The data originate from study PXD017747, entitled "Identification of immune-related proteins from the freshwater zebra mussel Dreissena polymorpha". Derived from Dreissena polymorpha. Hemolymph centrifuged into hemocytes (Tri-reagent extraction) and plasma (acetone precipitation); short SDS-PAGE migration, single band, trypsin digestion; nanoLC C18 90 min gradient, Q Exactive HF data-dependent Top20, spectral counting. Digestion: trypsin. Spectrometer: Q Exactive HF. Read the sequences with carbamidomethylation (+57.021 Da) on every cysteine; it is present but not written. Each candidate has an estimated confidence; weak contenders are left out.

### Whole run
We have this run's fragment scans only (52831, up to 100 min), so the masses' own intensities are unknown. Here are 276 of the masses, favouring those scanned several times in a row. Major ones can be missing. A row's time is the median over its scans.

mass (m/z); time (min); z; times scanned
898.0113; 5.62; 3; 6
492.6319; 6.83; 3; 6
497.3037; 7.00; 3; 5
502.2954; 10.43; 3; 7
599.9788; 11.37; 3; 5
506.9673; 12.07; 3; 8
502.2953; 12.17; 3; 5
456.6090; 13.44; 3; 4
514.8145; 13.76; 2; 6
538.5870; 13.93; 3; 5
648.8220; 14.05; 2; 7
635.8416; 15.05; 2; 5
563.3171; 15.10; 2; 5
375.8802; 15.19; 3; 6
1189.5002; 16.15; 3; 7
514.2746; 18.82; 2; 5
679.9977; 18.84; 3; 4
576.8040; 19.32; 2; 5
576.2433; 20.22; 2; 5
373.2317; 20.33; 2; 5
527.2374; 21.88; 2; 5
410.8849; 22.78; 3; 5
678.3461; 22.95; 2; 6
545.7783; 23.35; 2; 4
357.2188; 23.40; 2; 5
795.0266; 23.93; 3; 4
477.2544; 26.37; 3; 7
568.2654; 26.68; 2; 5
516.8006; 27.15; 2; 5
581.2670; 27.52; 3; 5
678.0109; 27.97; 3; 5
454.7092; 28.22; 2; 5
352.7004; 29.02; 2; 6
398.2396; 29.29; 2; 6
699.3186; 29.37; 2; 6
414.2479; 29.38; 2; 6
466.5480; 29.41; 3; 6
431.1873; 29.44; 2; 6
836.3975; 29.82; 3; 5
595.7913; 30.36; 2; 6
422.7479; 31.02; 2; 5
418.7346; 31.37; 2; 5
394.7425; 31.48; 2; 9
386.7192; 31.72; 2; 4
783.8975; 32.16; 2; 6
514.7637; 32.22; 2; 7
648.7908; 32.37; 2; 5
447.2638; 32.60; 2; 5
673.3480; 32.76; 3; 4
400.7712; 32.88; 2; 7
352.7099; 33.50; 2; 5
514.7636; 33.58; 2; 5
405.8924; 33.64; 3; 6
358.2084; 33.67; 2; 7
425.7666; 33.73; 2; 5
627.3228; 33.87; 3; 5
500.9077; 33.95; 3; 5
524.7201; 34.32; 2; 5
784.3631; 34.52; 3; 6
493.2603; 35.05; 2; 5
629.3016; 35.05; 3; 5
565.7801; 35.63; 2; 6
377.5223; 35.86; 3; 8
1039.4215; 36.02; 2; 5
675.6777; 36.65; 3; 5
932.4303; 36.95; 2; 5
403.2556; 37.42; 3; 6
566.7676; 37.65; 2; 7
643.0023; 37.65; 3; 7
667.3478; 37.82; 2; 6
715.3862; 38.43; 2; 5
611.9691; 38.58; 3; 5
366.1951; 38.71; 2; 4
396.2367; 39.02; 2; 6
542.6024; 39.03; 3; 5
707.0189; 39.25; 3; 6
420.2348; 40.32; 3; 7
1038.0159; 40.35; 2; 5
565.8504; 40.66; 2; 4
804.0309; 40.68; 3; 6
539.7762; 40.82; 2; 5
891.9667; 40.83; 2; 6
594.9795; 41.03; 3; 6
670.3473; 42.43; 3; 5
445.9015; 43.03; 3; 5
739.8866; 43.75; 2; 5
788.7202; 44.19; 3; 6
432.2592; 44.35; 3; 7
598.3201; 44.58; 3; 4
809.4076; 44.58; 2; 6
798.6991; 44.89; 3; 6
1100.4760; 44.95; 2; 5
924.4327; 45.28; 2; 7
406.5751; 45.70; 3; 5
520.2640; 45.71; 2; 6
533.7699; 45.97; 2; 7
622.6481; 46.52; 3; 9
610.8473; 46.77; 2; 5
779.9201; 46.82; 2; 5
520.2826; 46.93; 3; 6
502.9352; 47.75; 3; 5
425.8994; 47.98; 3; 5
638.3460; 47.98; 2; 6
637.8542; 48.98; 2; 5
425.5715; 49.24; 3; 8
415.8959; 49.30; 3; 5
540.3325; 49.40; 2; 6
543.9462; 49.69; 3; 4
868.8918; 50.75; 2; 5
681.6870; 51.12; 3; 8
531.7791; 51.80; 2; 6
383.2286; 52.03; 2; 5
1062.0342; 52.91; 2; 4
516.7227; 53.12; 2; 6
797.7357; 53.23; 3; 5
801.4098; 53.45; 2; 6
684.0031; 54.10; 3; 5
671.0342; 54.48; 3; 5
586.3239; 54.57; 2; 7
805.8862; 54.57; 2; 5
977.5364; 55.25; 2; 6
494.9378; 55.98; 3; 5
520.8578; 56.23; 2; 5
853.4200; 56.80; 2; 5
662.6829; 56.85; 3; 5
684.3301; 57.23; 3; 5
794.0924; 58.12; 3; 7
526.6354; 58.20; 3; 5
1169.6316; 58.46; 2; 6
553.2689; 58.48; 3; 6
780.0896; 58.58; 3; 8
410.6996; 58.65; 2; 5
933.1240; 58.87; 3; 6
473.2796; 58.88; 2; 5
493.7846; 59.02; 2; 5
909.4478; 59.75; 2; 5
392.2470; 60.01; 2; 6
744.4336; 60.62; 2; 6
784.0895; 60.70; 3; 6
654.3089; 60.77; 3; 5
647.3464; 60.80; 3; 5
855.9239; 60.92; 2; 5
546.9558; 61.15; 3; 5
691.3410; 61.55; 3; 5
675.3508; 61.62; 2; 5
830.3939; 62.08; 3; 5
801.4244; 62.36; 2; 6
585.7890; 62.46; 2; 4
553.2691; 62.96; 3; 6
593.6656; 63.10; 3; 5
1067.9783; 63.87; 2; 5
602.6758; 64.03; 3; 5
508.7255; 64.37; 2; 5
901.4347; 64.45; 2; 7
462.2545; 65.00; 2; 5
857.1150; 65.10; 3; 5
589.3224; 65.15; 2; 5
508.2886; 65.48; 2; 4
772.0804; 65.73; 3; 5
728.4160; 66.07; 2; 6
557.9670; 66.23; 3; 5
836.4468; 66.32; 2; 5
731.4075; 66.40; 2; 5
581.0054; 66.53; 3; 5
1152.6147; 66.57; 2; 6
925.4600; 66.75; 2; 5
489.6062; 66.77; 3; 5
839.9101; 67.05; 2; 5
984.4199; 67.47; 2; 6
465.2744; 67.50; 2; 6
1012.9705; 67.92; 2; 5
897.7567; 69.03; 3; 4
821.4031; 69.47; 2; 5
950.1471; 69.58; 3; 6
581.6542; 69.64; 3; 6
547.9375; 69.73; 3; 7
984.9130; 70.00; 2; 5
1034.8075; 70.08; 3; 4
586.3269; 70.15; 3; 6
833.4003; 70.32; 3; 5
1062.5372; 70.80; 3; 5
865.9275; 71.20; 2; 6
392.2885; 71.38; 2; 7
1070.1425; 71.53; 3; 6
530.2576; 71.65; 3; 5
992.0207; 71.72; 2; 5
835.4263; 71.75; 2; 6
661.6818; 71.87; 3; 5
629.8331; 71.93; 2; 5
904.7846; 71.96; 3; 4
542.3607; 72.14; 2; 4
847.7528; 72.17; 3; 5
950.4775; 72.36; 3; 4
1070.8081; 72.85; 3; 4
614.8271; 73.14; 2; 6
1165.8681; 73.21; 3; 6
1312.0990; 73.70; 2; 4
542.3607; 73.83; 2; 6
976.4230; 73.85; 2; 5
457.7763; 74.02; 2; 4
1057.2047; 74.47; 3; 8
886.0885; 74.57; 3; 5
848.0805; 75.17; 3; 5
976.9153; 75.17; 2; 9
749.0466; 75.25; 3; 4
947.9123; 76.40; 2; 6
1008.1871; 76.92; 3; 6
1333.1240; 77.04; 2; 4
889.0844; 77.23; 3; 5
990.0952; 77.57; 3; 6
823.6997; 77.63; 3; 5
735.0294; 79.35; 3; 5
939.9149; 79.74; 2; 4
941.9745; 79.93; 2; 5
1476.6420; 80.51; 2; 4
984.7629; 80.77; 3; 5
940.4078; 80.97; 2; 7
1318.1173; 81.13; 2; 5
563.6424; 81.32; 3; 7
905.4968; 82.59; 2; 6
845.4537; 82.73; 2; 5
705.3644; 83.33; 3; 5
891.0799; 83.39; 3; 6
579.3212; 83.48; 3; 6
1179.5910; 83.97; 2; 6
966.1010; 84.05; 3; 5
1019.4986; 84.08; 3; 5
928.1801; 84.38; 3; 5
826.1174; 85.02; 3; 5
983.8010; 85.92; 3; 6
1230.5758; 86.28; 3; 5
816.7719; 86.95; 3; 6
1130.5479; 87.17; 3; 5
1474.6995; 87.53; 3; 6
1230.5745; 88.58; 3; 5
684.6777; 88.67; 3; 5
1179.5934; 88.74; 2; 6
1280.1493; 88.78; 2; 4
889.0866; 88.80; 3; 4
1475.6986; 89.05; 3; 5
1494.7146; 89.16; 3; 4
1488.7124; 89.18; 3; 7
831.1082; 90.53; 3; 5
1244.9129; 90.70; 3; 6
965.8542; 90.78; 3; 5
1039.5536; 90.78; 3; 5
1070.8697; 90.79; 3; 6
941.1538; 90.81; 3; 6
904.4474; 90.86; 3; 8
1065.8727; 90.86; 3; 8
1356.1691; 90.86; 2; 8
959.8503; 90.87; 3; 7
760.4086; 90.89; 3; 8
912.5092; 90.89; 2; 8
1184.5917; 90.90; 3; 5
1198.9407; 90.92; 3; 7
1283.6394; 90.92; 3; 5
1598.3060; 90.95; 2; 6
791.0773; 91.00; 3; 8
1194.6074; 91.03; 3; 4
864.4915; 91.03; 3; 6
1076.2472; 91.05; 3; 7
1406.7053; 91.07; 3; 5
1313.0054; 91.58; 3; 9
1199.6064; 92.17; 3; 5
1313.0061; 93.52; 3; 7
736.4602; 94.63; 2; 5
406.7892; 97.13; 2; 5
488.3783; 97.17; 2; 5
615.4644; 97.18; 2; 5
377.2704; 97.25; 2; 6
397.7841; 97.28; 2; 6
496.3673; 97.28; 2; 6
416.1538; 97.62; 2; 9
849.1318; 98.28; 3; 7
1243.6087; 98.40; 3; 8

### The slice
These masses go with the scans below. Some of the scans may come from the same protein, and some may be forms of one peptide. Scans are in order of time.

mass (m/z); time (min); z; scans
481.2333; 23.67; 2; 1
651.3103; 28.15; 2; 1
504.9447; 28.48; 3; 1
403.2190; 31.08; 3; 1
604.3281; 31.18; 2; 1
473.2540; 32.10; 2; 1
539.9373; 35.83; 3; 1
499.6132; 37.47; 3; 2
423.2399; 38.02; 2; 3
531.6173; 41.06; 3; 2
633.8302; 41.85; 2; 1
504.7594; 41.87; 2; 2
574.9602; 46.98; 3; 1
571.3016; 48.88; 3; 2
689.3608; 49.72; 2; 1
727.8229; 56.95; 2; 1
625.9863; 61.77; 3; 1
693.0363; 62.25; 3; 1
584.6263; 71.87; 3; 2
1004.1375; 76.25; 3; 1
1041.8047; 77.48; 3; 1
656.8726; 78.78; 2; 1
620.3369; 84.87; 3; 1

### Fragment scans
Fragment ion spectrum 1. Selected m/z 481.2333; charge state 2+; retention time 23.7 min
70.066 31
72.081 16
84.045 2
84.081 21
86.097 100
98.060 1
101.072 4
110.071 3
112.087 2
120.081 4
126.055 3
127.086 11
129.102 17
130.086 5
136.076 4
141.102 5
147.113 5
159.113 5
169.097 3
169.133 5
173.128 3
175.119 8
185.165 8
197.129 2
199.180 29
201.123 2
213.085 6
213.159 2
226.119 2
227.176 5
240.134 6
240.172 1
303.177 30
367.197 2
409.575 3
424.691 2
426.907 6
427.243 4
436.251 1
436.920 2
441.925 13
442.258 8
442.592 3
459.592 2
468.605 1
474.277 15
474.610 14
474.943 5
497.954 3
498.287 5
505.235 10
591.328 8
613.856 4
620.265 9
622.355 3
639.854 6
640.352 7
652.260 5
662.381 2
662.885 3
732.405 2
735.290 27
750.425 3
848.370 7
Proposed sequence: LLDDSDQR
Confidence in the match: secure, 99%
Source protein: SH3 domain-containing protein (DPMN_194384, A0A9D3XYY4)
What each peak is: 84.045: Q-NH3 immonium | 86.097: L/I immonium | 101.072: Q immonium | 112.087: R-NH3 immonium | 175.119: y1 | 199.180: a2 | 227.176: b2 | 303.177: y2 | 424.691: y7(2+) | 505.235: y4 | 620.265: y5 | 735.290: y6 | 848.370: y7

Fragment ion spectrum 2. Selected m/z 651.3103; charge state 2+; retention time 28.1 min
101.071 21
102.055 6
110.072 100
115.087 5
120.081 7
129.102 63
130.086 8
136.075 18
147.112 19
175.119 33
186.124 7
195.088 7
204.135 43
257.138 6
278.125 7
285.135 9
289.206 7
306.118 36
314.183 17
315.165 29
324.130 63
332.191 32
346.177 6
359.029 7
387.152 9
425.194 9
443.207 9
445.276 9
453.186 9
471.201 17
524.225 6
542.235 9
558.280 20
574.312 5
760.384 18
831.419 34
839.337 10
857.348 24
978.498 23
Proposed sequence: EGHFAADEIQGK
Confidence in the match: secure, 99%
Source protein: SH3 domain-containing protein (DPMN_194384, A0A9D3XYY4)
What each peak is: 101.071: Q immonium | 102.055: a1 | 110.072: H immonium | 120.081: F immonium | 129.102: y1-H2O | 130.086: y1-NH3 | 147.112: y1 | 186.124: y2-H2O | 195.088: internal GH | 204.135: y2 | 257.138: internal HF-CO | 285.135: internal HF | 306.118: b3-H2O | 314.183: y3-H2O | 315.165: y3-NH3 | 324.130: b3 | 332.191: y3 | 387.152: internal AADE | 443.207: a4 | 445.276: y4 | 453.186: b4-H2O | 471.201: b4 | 524.225: b5-H2O | 542.235: b5 | 558.280: y10(2+) | 574.312: y5 | 760.384: y7 | 831.419: y8 | 839.337: b8-H2O | 857.348: b8 | 978.498: y9

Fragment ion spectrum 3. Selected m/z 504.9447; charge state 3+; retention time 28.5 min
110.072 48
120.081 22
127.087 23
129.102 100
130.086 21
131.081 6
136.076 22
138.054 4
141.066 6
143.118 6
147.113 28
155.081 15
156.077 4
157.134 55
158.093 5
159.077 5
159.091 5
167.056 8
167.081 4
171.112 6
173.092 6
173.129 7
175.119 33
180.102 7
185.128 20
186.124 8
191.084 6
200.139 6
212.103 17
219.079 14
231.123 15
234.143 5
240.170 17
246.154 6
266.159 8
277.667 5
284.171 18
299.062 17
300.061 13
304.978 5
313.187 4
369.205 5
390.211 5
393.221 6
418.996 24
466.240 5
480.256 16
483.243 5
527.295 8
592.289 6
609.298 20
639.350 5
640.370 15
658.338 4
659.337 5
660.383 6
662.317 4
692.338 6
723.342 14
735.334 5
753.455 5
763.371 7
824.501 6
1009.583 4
Proposed sequence: ALM[Oxidation]ATGQALIDKHK
Confidence in the match: secure, 99%
Source protein: SH3 domain-containing protein (DPMN_194384, A0A9D3XYY4)
What each peak is: 110.072: H immonium | 129.102: y1-H2O | 130.086: y1-NH3 | 147.113: y1 | 157.134: a2 | 185.128: b2 | 266.159: y2-H2O | 284.171: y2 | 313.187: internal QAL | 527.295: y4 | 640.370: y5 | 753.455: y6 | 824.501: y7 | 1009.583: y9

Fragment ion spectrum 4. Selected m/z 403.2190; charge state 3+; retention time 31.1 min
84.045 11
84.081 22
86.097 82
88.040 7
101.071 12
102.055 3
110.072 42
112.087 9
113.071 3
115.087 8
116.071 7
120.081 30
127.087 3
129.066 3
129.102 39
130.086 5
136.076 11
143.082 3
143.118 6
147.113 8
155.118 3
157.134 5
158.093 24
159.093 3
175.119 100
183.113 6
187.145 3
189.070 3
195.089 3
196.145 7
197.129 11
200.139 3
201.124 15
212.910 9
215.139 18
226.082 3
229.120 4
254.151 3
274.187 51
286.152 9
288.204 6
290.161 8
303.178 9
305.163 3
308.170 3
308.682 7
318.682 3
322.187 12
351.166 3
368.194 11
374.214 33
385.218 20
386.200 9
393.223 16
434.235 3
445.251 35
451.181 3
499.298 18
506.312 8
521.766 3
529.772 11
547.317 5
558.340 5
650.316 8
Proposed sequence: AKTSFDLAAQR
Confidence in the match: secure, 98%
Source protein: Thiaminase-2/PQQC domain-containing protein (DPMN_125119, A0A9D4GTD5)
What each peak is: 84.045: Q-NH3 immonium | 84.081: K-NH3 immonium | 86.097: L/I immonium | 88.040: D immonium | 101.071: Q immonium | 112.087: R-NH3 immonium | 115.087: internal AA-CO | 120.081: F immonium | 143.082: internal AA | 158.093: y1-NH3 | 175.119: y1 | 183.113: b2-NH3 | 200.139: b2 | 201.124: internal DL-CO | 229.120: internal DL | 286.152: y2-NH3 | 303.178: y2 | 374.214: y3 | 445.251: y4 | 451.181: internal TSFD | 558.340: y5 | 650.316: b6

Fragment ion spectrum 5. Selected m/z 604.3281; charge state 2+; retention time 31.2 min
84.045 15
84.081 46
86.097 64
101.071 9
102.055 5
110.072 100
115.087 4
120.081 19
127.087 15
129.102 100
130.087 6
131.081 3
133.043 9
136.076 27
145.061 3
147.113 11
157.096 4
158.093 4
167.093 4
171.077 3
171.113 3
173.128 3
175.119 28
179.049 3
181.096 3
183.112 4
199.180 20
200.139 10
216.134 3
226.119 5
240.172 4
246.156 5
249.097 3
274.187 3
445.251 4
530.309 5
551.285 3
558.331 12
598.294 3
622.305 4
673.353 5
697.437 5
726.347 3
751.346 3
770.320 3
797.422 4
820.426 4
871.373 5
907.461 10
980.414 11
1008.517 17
Same neutral mass as scan 4, at another charge and at about the same time. Shared peaks include scan 4's b2, y1, y4 and y5.
Proposed sequence: AKTSFDLAAQR
Confidence in the match: secure, 98%
Source protein: Thiaminase-2/PQQC domain-containing protein (DPMN_125119, A0A9D4GTD5)
What each peak is: 84.045: Q-NH3 immonium | 84.081: K-NH3 immonium | 86.097: L/I immonium | 101.071: Q immonium | 120.081: F immonium | 158.093: y1-NH3 | 175.119: y1 | 183.112: b2-NH3 | 200.139: b2 | 445.251: y4 | 558.331: y5 | 673.353: y6 | 820.426: y7 | 907.461: y8 | 1008.517: y9

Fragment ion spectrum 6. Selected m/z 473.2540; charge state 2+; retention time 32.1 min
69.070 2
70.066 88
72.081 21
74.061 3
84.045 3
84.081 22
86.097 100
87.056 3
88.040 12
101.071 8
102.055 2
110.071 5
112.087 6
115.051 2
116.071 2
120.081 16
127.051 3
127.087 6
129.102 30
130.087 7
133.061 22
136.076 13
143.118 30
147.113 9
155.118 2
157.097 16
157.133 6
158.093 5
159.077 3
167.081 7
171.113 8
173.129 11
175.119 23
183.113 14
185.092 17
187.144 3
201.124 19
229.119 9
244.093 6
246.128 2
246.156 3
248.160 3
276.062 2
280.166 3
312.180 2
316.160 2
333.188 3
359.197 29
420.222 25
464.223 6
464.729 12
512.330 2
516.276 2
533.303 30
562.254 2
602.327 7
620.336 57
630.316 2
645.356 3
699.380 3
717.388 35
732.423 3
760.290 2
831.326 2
Proposed sequence: LDPSLSASR
Confidence in the match: secure, 99%
Source protein: SH3 domain-containing protein (DPMN_194384, A0A9D3XYY4)
What each peak is: 70.066: P immonium | 86.097: L/I immonium | 88.040: D immonium | 112.087: R-NH3 immonium | 157.097: internal PS-CO | 158.093: y1-NH3 | 159.077: internal SA | 167.081: internal PS-H2O | 175.119: y1 | 185.092: internal PS | 201.124: a2 | 229.119: b2 | 316.160: y3-NH3 | 333.188: y3 | 359.197: y7(2+) | 420.222: y4 | 516.276: y5-NH3 | 533.303: y5 | 602.327: y6-H2O | 620.336: y6 | 699.380: y7-H2O | 717.388: y7

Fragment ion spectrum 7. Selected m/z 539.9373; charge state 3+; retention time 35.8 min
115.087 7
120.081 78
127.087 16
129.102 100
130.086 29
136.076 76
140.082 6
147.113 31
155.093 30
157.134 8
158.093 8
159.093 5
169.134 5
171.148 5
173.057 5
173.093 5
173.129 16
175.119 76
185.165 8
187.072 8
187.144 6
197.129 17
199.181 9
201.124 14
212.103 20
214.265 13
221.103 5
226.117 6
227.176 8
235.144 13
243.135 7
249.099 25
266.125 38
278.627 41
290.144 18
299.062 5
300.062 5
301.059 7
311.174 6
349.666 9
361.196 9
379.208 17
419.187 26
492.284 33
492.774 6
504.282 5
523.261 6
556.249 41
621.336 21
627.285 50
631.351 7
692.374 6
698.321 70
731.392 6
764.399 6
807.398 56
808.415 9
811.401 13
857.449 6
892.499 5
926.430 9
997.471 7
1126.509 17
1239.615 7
Proposed sequence: HQLLEADIAAHEDR
Confidence in the match: secure, 99%
Source protein: SH3 domain-containing protein (DPMN_194384, A0A9D3XYY4)
What each peak is: 158.093: y1-NH3 | 175.119: y1 | 187.072: internal AD | 199.181: internal LL-CO | 227.176: internal LL | 243.135: internal LE | 249.099: b2-NH3 | 266.125: b2 | 278.627: y4(2+) | 290.144: y2 | 311.174: b5(2+) | 349.666: y6(2+) | 361.196: b3-H2O | 379.208: b3 | 419.187: y3 | 523.261: b10-NH3(2+) | 556.249: y4 | 621.336: b5 | 627.285: y5 | 692.374: b6 | 698.321: y6 | 807.398: b7 | 811.401: y7 | 926.430: y8 | 997.471: y9 | 1126.509: y10

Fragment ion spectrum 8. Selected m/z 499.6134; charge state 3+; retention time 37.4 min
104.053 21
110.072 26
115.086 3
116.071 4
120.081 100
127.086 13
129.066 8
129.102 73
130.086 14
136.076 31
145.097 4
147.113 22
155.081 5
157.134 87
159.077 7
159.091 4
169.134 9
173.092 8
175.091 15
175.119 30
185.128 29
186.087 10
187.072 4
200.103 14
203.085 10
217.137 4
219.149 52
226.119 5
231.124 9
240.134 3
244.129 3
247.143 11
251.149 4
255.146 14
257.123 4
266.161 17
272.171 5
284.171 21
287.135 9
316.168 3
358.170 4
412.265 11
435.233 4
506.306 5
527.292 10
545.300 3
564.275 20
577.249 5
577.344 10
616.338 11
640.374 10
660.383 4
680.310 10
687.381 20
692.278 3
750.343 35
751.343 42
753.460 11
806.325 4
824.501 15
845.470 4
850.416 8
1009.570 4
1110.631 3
Against scan 3, the neutral mass is about 15.99 Da lighter. Shared peaks include scan 3's b2, y1, y2, y4, y5, y6, y7 and y9.
Proposed sequence: ALMATGQALIDKHK
Confidence in the match: secure, 99%
Source protein: SH3 domain-containing protein (DPMN_194384, A0A9D3XYY4)
What each peak is: 104.053: M immonium | 110.072: H immonium | 129.102: y1-H2O | 130.086: y1-NH3 | 147.113: y1 | 157.134: a2 | 185.128: b2 | 255.146: y4-H2O(2+) | 257.123: internal GQA | 266.161: y2-H2O | 284.171: y2 | 287.135: internal TGQ | 316.168: b3 | 358.170: internal ATGQ | 412.265: y3 | 527.292: y4 | 640.374: y5 | 753.460: y6 | 824.501: y7 | 1009.570: y9 | 1110.631: y10
Looks chimeric with: GAALAAAVAER (2+), giving 129.066: b2 | 175.119: y1 | 200.103: b3 | 545.300: y5 | 616.338: y6 | 687.381: y7

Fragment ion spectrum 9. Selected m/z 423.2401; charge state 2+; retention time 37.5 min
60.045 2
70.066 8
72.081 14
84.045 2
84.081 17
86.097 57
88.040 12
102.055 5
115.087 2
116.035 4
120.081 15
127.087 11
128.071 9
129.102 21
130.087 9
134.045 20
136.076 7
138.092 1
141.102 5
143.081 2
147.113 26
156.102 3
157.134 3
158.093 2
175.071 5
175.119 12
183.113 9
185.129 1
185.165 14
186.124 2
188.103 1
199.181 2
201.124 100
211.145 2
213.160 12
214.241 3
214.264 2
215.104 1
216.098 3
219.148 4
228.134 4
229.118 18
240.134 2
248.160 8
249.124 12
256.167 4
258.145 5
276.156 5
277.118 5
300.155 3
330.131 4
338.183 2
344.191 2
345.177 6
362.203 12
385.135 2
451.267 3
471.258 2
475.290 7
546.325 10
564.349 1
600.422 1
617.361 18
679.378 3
Proposed sequence: DLAALNTK
Confidence in the match: secure, 99%
Source protein: SH3 domain-containing protein (DPMN_194384, A0A9D3XYY4)
What each peak is: 84.081: K-NH3 immonium | 86.097: L/I immonium | 88.040: a1 | 115.087: internal AA-CO | 129.102: y1-H2O | 130.087: y1-NH3 | 143.081: internal AA | 147.113: y1 | 157.134: internal LA-CO | 185.129: internal LA | 188.103: internal NT-CO | 201.124: a2 | 216.098: internal NT | 228.134: internal LN | 229.118: b2 | 248.160: y2 | 256.167: internal LAA | 300.155: b3 | 344.191: y3-H2O | 345.177: y3-NH3 | 362.203: y3 | 475.290: y4 | 546.325: y5 | 617.361: y6

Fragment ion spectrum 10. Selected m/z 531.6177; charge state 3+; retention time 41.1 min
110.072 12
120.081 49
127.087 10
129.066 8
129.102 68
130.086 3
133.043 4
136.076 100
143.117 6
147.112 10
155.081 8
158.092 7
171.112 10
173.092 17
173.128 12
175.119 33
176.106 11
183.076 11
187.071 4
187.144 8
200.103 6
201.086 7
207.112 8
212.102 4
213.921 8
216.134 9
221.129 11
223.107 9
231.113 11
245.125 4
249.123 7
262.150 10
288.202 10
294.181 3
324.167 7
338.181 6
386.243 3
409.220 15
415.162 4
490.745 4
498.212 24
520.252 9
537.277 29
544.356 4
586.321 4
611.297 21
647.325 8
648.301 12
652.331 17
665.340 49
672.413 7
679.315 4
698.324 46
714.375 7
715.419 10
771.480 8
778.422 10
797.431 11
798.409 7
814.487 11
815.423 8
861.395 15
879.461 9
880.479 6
Proposed sequence: SKLGEAQTLQQFSR
Confidence in the match: secure, 99%
Source protein: SH3 domain-containing protein (DPMN_194384, A0A9D3XYY4)
What each peak is: 120.081: F immonium | 158.092: y1-NH3 | 175.119: y1 | 216.134: b2 | 245.125: y2-NH3 | 262.150: y2 | 324.167: y5-H2O(2+) | 386.243: b4 | 409.220: y3 | 520.252: y4-NH3 | 537.277: y4 | 586.321: b6 | 647.325: y5-H2O | 648.301: y5-NH3 | 665.340: y5 | 714.375: b7 | 778.422: y6 | 798.409: b8-NH3 | 815.423: b8 | 879.461: y7

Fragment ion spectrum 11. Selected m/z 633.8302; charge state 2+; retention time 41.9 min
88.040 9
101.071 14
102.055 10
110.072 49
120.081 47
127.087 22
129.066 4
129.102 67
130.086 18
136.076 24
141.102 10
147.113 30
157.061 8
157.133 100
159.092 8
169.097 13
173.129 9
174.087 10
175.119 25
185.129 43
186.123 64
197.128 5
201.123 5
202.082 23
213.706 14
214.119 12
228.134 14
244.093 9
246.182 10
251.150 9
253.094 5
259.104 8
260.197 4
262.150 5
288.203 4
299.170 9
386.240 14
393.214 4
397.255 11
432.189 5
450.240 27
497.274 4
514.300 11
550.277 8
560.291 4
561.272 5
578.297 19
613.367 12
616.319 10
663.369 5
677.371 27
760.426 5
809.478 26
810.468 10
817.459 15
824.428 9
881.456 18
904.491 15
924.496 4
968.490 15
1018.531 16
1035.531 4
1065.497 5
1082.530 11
Proposed sequence: ALNSGFVQGM[Oxidation]VK
Confidence in the match: secure, 99%
Source protein: Thiaminase-2/PQQC domain-containing protein (DPMN_125119, A0A9D4GTD5)
What each peak is: 101.071: Q immonium | 120.081: F immonium | 129.102: y1-H2O | 130.086: y1-NH3 | 147.113: y1 | 157.133: a2 | 185.129: b2 | 246.182: y2 | 259.104: internal NSG | 299.170: b3 | 386.240: y4-CH4SO | 393.214: y3 | 432.189: internal VQGM[Oxidation] | 450.240: y4 | 514.300: y5-CH4SO | 561.272: y5-NH3 | 578.297: y5 | 613.367: y6-CH4SO | 677.371: y6 | 817.459: y8-CH4SO | 824.428: y7 | 881.456: y8 | 904.491: y9-CH4SO | 968.490: y9 | 1018.531: y10-CH4SO | 1065.497: y10-NH3 | 1082.530: y10

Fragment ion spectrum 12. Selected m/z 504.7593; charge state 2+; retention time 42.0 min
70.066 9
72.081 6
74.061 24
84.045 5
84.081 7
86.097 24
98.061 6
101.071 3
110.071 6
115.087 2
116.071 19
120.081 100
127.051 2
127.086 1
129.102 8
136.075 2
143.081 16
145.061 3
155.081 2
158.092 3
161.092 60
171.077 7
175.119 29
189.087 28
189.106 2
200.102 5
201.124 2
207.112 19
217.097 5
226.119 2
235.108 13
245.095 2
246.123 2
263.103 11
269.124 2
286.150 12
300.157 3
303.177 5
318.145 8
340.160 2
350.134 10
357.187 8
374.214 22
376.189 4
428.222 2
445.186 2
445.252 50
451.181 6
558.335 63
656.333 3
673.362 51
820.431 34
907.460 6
Compared with scan 4, this peptide measures about 199.13 Da lighter. Shared peaks include scan 4's y1, y2, y3, y4 and y5. Shifted by that mass: scan 4's b6 to 451.181 (b4 here).
Proposed sequence: TSFDLAAQR
Confidence in the match: secure, 99%
Source protein: Thiaminase-2/PQQC domain-containing protein (DPMN_125119, A0A9D4GTD5)
What each peak is: 74.061: a1 | 84.045: Q-NH3 immonium | 86.097: L/I immonium | 101.071: Q immonium | 115.087: internal AA-CO | 120.081: F immonium | 143.081: internal AA | 158.092: y1-NH3 | 161.092: a2 | 171.077: b2-H2O | 175.119: y1 | 189.087: b2 | 200.102: internal AQ | 207.112: internal SF-CO | 217.097: internal SF-H2O | 235.108: internal SF | 263.103: internal FD | 286.150: y2-NH3 | 300.157: internal DLA | 303.177: y2 | 318.145: b3-H2O | 350.134: internal SFD | 357.187: y3-NH3 | 374.214: y3 | 376.189: internal FDL | 428.222: y4-NH3 | 445.252: y4 | 451.181: b4 | 558.335: y5 | 656.333: y6-NH3 | 673.362: y6 | 820.431: y7 | 907.460: y8

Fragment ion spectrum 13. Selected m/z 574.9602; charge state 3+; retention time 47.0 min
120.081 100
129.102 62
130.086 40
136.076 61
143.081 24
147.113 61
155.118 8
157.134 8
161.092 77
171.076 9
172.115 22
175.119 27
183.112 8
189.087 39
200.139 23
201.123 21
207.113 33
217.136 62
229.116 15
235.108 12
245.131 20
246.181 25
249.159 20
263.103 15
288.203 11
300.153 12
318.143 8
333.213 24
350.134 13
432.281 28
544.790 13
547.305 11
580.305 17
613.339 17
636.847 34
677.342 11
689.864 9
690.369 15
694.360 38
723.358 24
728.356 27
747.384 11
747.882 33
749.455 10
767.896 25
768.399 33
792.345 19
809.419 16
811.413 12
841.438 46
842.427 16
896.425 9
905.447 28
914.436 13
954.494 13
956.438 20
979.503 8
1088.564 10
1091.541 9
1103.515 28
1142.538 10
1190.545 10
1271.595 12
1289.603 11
Proposed sequence: TSFDLAAQRADDVSVK
Confidence in the match: secure, 99%
Source protein: Thiaminase-2/PQQC domain-containing protein (DPMN_125119, A0A9D4GTD5)
What each peak is: 120.081: F immonium | 129.102: y1-H2O | 130.086: y1-NH3 | 147.113: y1 | 161.092: a2 | 171.076: b2-H2O | 189.087: b2 | 246.181: y2 | 300.153: internal DLA | 318.143: b3-H2O | 333.213: y3 | 350.134: internal SFD | 432.281: y4 | 544.790: y10(2+) | 547.305: y5 | 580.305: y11(2+) | 636.847: y12(2+) | 694.360: y13(2+) | 767.896: y14(2+) | 768.399: y14(2+) M+1 | 811.413: y15(2+) | 1088.564: y10

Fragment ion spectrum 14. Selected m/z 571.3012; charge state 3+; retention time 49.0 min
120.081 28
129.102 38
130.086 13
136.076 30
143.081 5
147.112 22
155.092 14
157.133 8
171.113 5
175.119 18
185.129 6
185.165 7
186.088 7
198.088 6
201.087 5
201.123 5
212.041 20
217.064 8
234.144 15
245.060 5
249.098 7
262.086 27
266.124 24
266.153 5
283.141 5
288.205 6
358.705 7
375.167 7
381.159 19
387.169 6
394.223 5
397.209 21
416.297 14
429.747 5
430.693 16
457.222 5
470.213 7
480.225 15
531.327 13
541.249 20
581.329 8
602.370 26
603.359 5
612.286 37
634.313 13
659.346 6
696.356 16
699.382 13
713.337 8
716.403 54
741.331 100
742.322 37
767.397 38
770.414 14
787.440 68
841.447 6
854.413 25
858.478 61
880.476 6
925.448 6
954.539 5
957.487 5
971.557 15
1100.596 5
Proposed sequence: HQGFAAELAANADRLK
Confidence in the match: secure, 99%
Source protein: SH3 domain-containing protein (DPMN_194384, A0A9D3XYY4)
What each peak is: 120.081: F immonium | 129.102: y1-H2O | 130.086: y1-NH3 | 143.081: internal AA | 147.112: y1 | 157.133: internal LA-CO | 185.129: internal LA | 186.088: internal QG | 201.087: internal AE | 249.098: b2-NH3 | 266.124: b2 | 358.705: y6(2+) | 394.223: y7(2+) | 416.297: y3 | 429.747: y8(2+) | 470.213: b4 | 531.327: y4 | 541.249: b5 | 612.286: b6 | 699.382: y6-NH3 | 713.337: a7 | 716.403: y6 | 741.331: b7 | 770.414: y7-NH3 | 787.440: y7 | 841.447: y8-NH3 | 854.413: b8 | 858.478: y8 | 925.448: b9 | 954.539: y9-NH3 | 971.557: y9 | 1100.596: y10

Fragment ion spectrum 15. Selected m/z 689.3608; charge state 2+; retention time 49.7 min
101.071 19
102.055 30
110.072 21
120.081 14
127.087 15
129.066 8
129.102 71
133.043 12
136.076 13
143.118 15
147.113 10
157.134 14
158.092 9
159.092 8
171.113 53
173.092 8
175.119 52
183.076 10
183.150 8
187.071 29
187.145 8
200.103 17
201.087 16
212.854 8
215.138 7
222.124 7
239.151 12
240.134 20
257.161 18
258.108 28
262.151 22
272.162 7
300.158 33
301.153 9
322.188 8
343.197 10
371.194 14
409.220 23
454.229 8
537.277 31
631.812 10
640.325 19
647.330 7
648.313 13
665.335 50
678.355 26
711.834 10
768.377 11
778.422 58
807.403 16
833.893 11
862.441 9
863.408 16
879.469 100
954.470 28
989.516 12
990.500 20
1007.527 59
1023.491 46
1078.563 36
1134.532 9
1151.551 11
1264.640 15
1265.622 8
Compared with scan 10, the neutral mass is about 215.12 Da lighter. The peaks in common include that scan's y1, y2, y3, y4, y5, y6 and y7. Moved by the same mass: scan 10's b4 to 171.113 (b2 here), b6 to 371.194 (b4 here).
Proposed sequence: LGEAQTLQQFSR
Confidence in the match: secure, 99%
Source protein: SH3 domain-containing protein (DPMN_194384, A0A9D3XYY4)
What each peak is: 101.071: Q immonium | 102.055: E immonium | 120.081: F immonium | 143.118: a2 | 158.092: y1-NH3 | 171.113: b2 | 173.092: internal EA-CO | 175.119: y1 | 183.076: internal EA-H2O | 187.071: internal GE | 187.145: internal TL-CO | 200.103: internal AQ | 201.087: internal EA | 215.138: internal TL | 258.108: internal GEA | 262.151: y2 | 272.162: a3 | 300.158: b3 | 301.153: internal AQT | 343.197: a4 | 371.194: b4 | 409.220: y3 | 537.277: y4 | 647.330: y5-H2O | 648.313: y5-NH3 | 665.335: y5 | 778.422: y6 | 862.441: y7-NH3 | 879.469: y7 | 989.516: y8-H2O | 990.500: y8-NH3 | 1007.527: y8 | 1078.563: y9 | 1264.640: y11

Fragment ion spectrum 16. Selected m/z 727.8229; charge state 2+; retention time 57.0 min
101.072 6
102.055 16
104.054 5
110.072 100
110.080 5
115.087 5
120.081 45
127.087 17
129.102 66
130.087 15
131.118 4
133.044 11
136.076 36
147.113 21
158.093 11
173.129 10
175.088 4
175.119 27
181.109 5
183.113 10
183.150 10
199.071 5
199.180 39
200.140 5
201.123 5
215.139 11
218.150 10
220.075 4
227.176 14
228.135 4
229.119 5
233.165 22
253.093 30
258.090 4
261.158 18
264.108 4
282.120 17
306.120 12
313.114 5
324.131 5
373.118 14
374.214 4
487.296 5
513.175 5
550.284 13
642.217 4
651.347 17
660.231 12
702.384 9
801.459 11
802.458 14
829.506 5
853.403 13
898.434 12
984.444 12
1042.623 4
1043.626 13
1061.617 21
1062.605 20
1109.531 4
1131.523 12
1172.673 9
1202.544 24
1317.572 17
Proposed sequence: HDAFMSDLEAYR
Confidence in the match: secure, 99%
Source protein: SH3 domain-containing protein (DPMN_194384, A0A9D3XYY4)
What each peak is: 102.055: E immonium | 104.054: M immonium | 110.072: H immonium | 120.081: F immonium | 136.076: Y immonium | 158.093: y1-NH3 | 175.119: y1 | 253.093: b2 | 306.120: b3-H2O | 324.131: b3 | 651.347: y5 | 853.403: y7 | 984.444: y8 | 1131.523: y9 | 1202.544: y10 | 1317.572: y11

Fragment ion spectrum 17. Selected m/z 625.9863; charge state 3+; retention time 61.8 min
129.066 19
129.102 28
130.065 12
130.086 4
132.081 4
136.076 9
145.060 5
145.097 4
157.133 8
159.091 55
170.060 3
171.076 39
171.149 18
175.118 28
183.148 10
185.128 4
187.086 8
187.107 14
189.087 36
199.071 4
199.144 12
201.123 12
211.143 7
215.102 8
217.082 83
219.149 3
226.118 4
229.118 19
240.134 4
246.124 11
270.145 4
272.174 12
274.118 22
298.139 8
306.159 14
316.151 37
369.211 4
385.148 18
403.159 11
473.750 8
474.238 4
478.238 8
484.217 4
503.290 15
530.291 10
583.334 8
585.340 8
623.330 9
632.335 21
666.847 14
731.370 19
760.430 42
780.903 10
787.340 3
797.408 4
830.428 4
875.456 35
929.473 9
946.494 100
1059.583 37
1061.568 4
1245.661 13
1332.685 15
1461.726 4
Proposed sequence: TDVVESWIADKETQVR
Confidence in the match: secure, 99%
Source protein: SH3 domain-containing protein (DPMN_194384, A0A9D3XYY4)
What each peak is: 157.133: internal IA-CO | 159.091: W immonium | 171.149: internal VV-CO | 175.118: y1 | 185.128: internal IA | 187.107: internal DV-CO | 189.087: a2 | 199.071: b2-H2O | 199.144: internal VV | 201.123: internal VE-CO | 215.102: internal DV | 217.082: b2 | 229.118: internal VE | 246.124: internal SW-CO | 274.118: internal SW | 298.139: b3-H2O | 316.151: b3 | 385.148: internal ESW-H2O | 403.159: internal ESW | 473.750: y8(2+) | 503.290: y4 | 530.291: y9(2+) | 623.330: y10(2+) | 632.335: y5 | 666.847: y11(2+) | 731.370: y12(2+) | 760.430: y6 | 780.903: y13(2+) | 830.428: y14(2+) | 875.456: y7 | 929.473: y8-NH3 | 946.494: y8 | 1059.583: y9 | 1245.661: y10 | 1332.685: y11 | 1461.726: y12

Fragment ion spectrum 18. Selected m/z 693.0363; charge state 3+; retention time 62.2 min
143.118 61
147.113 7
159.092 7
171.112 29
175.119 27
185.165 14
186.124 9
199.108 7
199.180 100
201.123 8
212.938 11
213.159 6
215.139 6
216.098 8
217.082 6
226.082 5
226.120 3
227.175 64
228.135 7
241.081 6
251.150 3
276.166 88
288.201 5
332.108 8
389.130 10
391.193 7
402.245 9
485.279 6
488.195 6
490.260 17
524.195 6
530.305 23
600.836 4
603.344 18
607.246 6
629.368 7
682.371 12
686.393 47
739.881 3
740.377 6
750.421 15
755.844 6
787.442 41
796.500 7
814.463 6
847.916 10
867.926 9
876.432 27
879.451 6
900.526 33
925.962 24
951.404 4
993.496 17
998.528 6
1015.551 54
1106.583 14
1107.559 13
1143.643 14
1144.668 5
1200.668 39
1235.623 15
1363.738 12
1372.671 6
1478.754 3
Proposed sequence: LLVGSEDYGKDLTGVQNLR
Confidence in the match: secure, 99%
Source protein: SH3 domain-containing protein (DPMN_194384, A0A9D3XYY4)
What each peak is: 175.119: y1 | 185.165: internal LV-CO | 186.124: internal GK | 199.180: a2 | 213.159: internal LV | 215.139: internal LT | 217.082: internal SE | 227.175: b2 | 228.135: internal VQ | 288.201: y2 | 332.108: internal SED | 389.130: internal GSED | 402.245: y3 | 530.305: y4 | 600.836: y11(2+) | 629.368: y5 | 682.371: y12(2+) | 686.393: y6 | 739.881: y13(2+) | 787.442: y7 | 847.916: y15(2+) | 867.926: y16-NH3(2+) | 876.432: y16(2+) | 900.526: y8 | 925.962: y17(2+) | 998.528: y9-NH3 | 1015.551: y9 | 1143.643: y10 | 1200.668: y11 | 1363.738: y12 | 1478.754: y13
Looks chimeric with: GLEEGM[Oxidation]AHEINEFIVDTR (3+), giving 171.112: b2 | 276.166: y2 | 391.193: y3 | 490.260: y4 | 603.344: y5 | 879.451: y7 | 993.496: y8 | 1106.583: y9 | 1235.623: y10

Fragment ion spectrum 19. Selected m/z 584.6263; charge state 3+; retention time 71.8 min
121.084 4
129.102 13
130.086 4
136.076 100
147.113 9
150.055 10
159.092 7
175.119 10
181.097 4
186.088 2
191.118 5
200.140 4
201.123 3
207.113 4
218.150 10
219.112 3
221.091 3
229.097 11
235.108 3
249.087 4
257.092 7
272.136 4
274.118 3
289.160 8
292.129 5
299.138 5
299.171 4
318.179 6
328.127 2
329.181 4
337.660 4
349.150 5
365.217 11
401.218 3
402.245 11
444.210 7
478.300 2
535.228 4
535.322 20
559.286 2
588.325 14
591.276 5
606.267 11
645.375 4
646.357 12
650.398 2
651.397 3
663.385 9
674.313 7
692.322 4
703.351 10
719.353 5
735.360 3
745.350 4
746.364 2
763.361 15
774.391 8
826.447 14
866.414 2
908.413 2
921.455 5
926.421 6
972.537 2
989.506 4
Proposed sequence: KAEDFTAYYQGLFAK
Confidence in the match: secure, 99%
Source protein: Thiaminase-2/PQQC domain-containing protein (DPMN_125119, A0A9D4GTD5)
What each peak is: 129.102: y1-H2O | 130.086: y1-NH3 | 136.076: Y immonium | 147.113: y1 | 186.088: internal QG | 191.118: internal FA-CO | 200.140: b2 | 201.123: y2-NH3 | 207.113: internal AY-CO | 218.150: y2 | 219.112: internal FA | 235.108: internal AY | 292.129: internal YQ | 299.171: internal QGL | 318.179: internal GLF | 329.181: b3 | 337.660: b6-H2O(2+) | 349.150: internal YQG | 365.217: y3 | 444.210: b4 | 478.300: y4 | 535.322: y5 | 591.276: b5 | 646.357: y6-NH3 | 663.385: y6 | 674.313: b6-H2O | 692.322: b6 | 735.360: a7 | 745.350: b7-H2O | 763.361: b7 | 826.447: y7 | 908.413: b8-H2O | 926.421: b8 | 989.506: y8

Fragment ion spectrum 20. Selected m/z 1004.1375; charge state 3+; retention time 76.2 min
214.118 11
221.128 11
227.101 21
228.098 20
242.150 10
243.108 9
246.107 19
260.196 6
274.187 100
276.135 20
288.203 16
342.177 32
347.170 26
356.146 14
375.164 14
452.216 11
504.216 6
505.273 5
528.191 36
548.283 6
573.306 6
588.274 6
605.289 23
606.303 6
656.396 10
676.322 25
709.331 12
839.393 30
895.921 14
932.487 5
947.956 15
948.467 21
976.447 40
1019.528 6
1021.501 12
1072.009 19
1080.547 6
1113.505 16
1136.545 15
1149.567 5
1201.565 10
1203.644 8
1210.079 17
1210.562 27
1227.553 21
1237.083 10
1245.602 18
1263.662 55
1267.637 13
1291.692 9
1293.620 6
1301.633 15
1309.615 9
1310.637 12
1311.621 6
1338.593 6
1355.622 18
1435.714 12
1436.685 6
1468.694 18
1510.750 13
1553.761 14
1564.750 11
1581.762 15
Proposed sequence: SGTFQAFETFGQQLLQNHHYASEDVR
Confidence in the match: secure, 99%
Source protein: SH3 domain-containing protein (DPMN_194384, A0A9D3XYY4)
What each peak is: 228.098: b3-H2O | 242.150: internal QL | 243.108: internal QN | 246.107: b3 | 274.187: y2 | 276.135: internal FQ | 347.170: internal FQA | 375.164: b4-H2O | 504.216: b5-NH3 | 588.274: y5-NH3 | 605.289: y5 | 676.322: y6 | 839.393: y7 | 947.956: y16(2+) | 976.447: y8 | 1021.501: y17(2+) | 1072.009: y18(2+) | 1113.505: y9 | 1136.545: y19(2+) | 1201.565: y20-NH3(2+) | 1210.079: y20(2+) | 1227.553: y10 | 1237.083: y21-NH3(2+) | 1245.602: y21(2+) | 1309.615: y22(2+) | 1311.621: b23(2+) | 1338.593: y11-NH3 | 1355.622: y11 | 1468.694: y12 | 1564.750: y13-NH3 | 1581.762: y13

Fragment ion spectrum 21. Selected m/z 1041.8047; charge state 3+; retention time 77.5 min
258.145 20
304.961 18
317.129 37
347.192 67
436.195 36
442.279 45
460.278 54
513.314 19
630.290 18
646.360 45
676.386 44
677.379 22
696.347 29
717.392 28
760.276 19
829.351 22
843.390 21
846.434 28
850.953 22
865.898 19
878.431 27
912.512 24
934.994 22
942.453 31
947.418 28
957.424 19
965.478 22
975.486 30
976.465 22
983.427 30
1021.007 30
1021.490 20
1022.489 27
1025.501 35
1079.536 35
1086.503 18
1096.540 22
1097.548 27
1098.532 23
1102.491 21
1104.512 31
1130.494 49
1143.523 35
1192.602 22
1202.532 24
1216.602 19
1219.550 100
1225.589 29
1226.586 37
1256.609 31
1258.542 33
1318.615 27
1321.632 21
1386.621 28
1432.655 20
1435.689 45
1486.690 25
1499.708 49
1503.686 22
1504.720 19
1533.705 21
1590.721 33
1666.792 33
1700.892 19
Proposed sequence: GQMLEESHAFQQFSANVDEEEAWIAEK
Confidence in the match: secure, 99%
Source protein: SH3 domain-containing protein (DPMN_194384, A0A9D3XYY4)
What each peak is: 258.145: y2-H2O | 317.129: b3 | 347.192: y3 | 460.278: y4 | 646.360: y5 | 717.392: y6 | 846.434: y7 | 975.486: y8 | 983.427: b9 | 1086.503: y9-H2O | 1102.491: a10 | 1104.512: y9 | 1130.494: b10 | 1202.532: y10-NH3 | 1219.550: y10 | 1258.542: b11 | 1318.615: y11 | 1386.621: b12 | 1432.655: y12 | 1486.690: y13-NH3 | 1503.686: y13 | 1533.705: b13 | 1590.721: y14

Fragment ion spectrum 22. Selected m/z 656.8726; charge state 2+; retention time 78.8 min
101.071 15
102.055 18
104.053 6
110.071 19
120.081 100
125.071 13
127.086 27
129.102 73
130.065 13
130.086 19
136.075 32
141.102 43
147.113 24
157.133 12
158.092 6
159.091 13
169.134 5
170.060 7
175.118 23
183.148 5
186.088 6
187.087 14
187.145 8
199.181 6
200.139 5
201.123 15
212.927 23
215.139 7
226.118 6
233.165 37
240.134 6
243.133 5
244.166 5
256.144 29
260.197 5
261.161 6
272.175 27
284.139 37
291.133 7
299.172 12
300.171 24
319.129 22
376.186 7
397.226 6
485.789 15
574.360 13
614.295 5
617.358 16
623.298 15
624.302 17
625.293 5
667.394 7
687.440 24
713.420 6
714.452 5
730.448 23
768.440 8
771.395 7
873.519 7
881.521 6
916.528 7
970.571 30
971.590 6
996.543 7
Proposed sequence: LWPWIGEK[Carbamyl]IK
Confidence in the match: uncertain, 50%
Other candidates: [Carbamyl]-LWPWIGEKIK - outside chance, 35%; another sequence or form - outside chance, 15%
Source protein: Thiaminase-2/PQQC domain-containing protein (DPMN_125119, A0A9D4GTD5)
What each peak is under the best match: 102.055: E immonium | 129.102: y1-H2O | 130.086: y1-NH3 | 147.113: y1 | 159.091: W immonium | 260.197: y2 | 272.175: a2 | 300.171: b2 | 397.226: b3 | 617.358: y5 | 713.420: y6-NH3 | 730.448: y6 | 916.528: y7 | 996.543: y8-NH3

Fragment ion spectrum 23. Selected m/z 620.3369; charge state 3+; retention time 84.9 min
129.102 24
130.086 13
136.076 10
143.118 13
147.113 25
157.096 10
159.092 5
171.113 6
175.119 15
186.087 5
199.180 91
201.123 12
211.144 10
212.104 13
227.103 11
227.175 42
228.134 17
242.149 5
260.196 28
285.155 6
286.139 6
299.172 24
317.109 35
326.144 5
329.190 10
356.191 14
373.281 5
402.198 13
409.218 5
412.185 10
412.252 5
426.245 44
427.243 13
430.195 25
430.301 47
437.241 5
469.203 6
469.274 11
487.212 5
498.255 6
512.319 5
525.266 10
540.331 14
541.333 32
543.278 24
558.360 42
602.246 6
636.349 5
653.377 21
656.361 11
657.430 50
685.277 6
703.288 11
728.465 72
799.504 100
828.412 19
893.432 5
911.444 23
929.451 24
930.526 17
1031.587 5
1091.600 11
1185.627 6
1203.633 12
Proposed sequence: LLSGGDLGDTMAAVQGLLK
Confidence in the match: secure, 99%
Source protein: SH3 domain-containing protein (DPMN_194384, A0A9D3XYY4)
What each peak is: 129.102: y1-H2O | 130.086: y1-NH3 | 143.118: internal LG-CO | 147.113: y1 | 171.113: internal LG | 186.087: internal QG | 199.180: a2 | 201.123: internal LS | 227.175: b2 | 228.134: internal VQ | 242.149: internal AAV | 260.196: y2 | 285.155: internal VQG | 286.139: internal GDL | 299.172: internal AVQ | 317.109: internal SGGD | 356.191: internal AVQG | 373.281: y3 | 412.252: internal QGLL | 430.301: y4 | 525.266: b6-H2O | 541.333: y5-NH3 | 543.278: b6 | 558.360: y5 | 656.361: b7 | 657.430: y6 | 728.465: y7 | 799.504: y8 | 828.412: b9 | 911.444: b10-H2O | 929.451: b10 | 1031.587: y10 | 1185.627: y12-H2O | 1203.633: y12

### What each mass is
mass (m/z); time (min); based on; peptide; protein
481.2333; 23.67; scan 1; LLDDSDQR; SH3 domain-containing protein (A0A9D3XYY4)
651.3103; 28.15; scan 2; EGHFAADEIQGK; SH3 domain-containing protein (A0A9D3XYY4)
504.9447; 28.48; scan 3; ALM[Oxidation]ATGQALIDKHK; SH3 domain-containing protein (A0A9D3XYY4)
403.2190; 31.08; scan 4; AKTSFDLAAQR; Thiaminase-2/PQQC domain-containing protein (A0A9D4GTD5)
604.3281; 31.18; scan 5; AKTSFDLAAQR; Thiaminase-2/PQQC domain-containing protein (A0A9D4GTD5)
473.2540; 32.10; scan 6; LDPSLSASR; SH3 domain-containing protein (A0A9D3XYY4)
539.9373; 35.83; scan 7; HQLLEADIAAHEDR; SH3 domain-containing protein (A0A9D3XYY4)
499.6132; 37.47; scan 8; ALMATGQALIDKHK; SH3 domain-containing protein (A0A9D3XYY4)
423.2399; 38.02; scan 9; DLAALNTK; SH3 domain-containing protein (A0A9D3XYY4)
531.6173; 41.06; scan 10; SKLGEAQTLQQFSR; SH3 domain-containing protein (A0A9D3XYY4)
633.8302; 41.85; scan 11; ALNSGFVQGM[Oxidation]VK; Thiaminase-2/PQQC domain-containing protein (A0A9D4GTD5)
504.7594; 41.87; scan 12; TSFDLAAQR; Thiaminase-2/PQQC domain-containing protein (A0A9D4GTD5)
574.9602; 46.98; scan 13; TSFDLAAQRADDVSVK; Thiaminase-2/PQQC domain-containing protein (A0A9D4GTD5)
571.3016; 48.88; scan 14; HQGFAAELAANADRLK; SH3 domain-containing protein (A0A9D3XYY4)
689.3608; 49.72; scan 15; LGEAQTLQQFSR; SH3 domain-containing protein (A0A9D3XYY4)
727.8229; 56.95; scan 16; HDAFMSDLEAYR; SH3 domain-containing protein (A0A9D3XYY4)
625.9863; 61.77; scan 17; TDVVESWIADKETQVR; SH3 domain-containing protein (A0A9D3XYY4)
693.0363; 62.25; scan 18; LLVGSEDYGKDLTGVQNLR; SH3 domain-containing protein (A0A9D3XYY4)
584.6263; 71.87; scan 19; KAEDFTAYYQGLFAK; Thiaminase-2/PQQC domain-containing protein (A0A9D4GTD5)
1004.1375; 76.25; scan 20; SGTFQAFETFGQQLLQNHHYASEDVR; SH3 domain-containing protein (A0A9D3XYY4)
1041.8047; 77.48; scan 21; GQMLEESHAFQQFSANVDEEEAWIAEK; SH3 domain-containing protein (A0A9D3XYY4)
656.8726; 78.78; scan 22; LWPWIGEK[Carbamyl]IK (site uncertain); Thiaminase-2/PQQC domain-containing protein (A0A9D4GTD5)
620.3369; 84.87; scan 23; LLSGGDLGDTMAAVQGLLK; SH3 domain-containing protein (A0A9D3XYY4)

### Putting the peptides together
- Scans 1, 2, 3, 6, 7, 8, 9, 10, 14, 15, 16, 17, 18, 20, 21 and 23: 15 peptides of SH3 domain-containing protein (DPMN_194384, A0A9D3XYY4). These scans cover residues 464-475, 543-554, 635-643, 836-843, 1045-1070, 1196-1209, 1243-1272, 1351-1364, 1436-1454, 1514-1540, 1543-1561, 1636-1651 and 1719-1726 of its 1925 residues.
- Scans 4, 5, 11, 12, 13, 19 and 22: 6 peptides of Thiaminase-2/PQQC domain-containing protein (DPMN_125119, A0A9D4GTD5). These scans cover residues 52-63, 85-102, 108-122 and 166-175 of its 216 residues.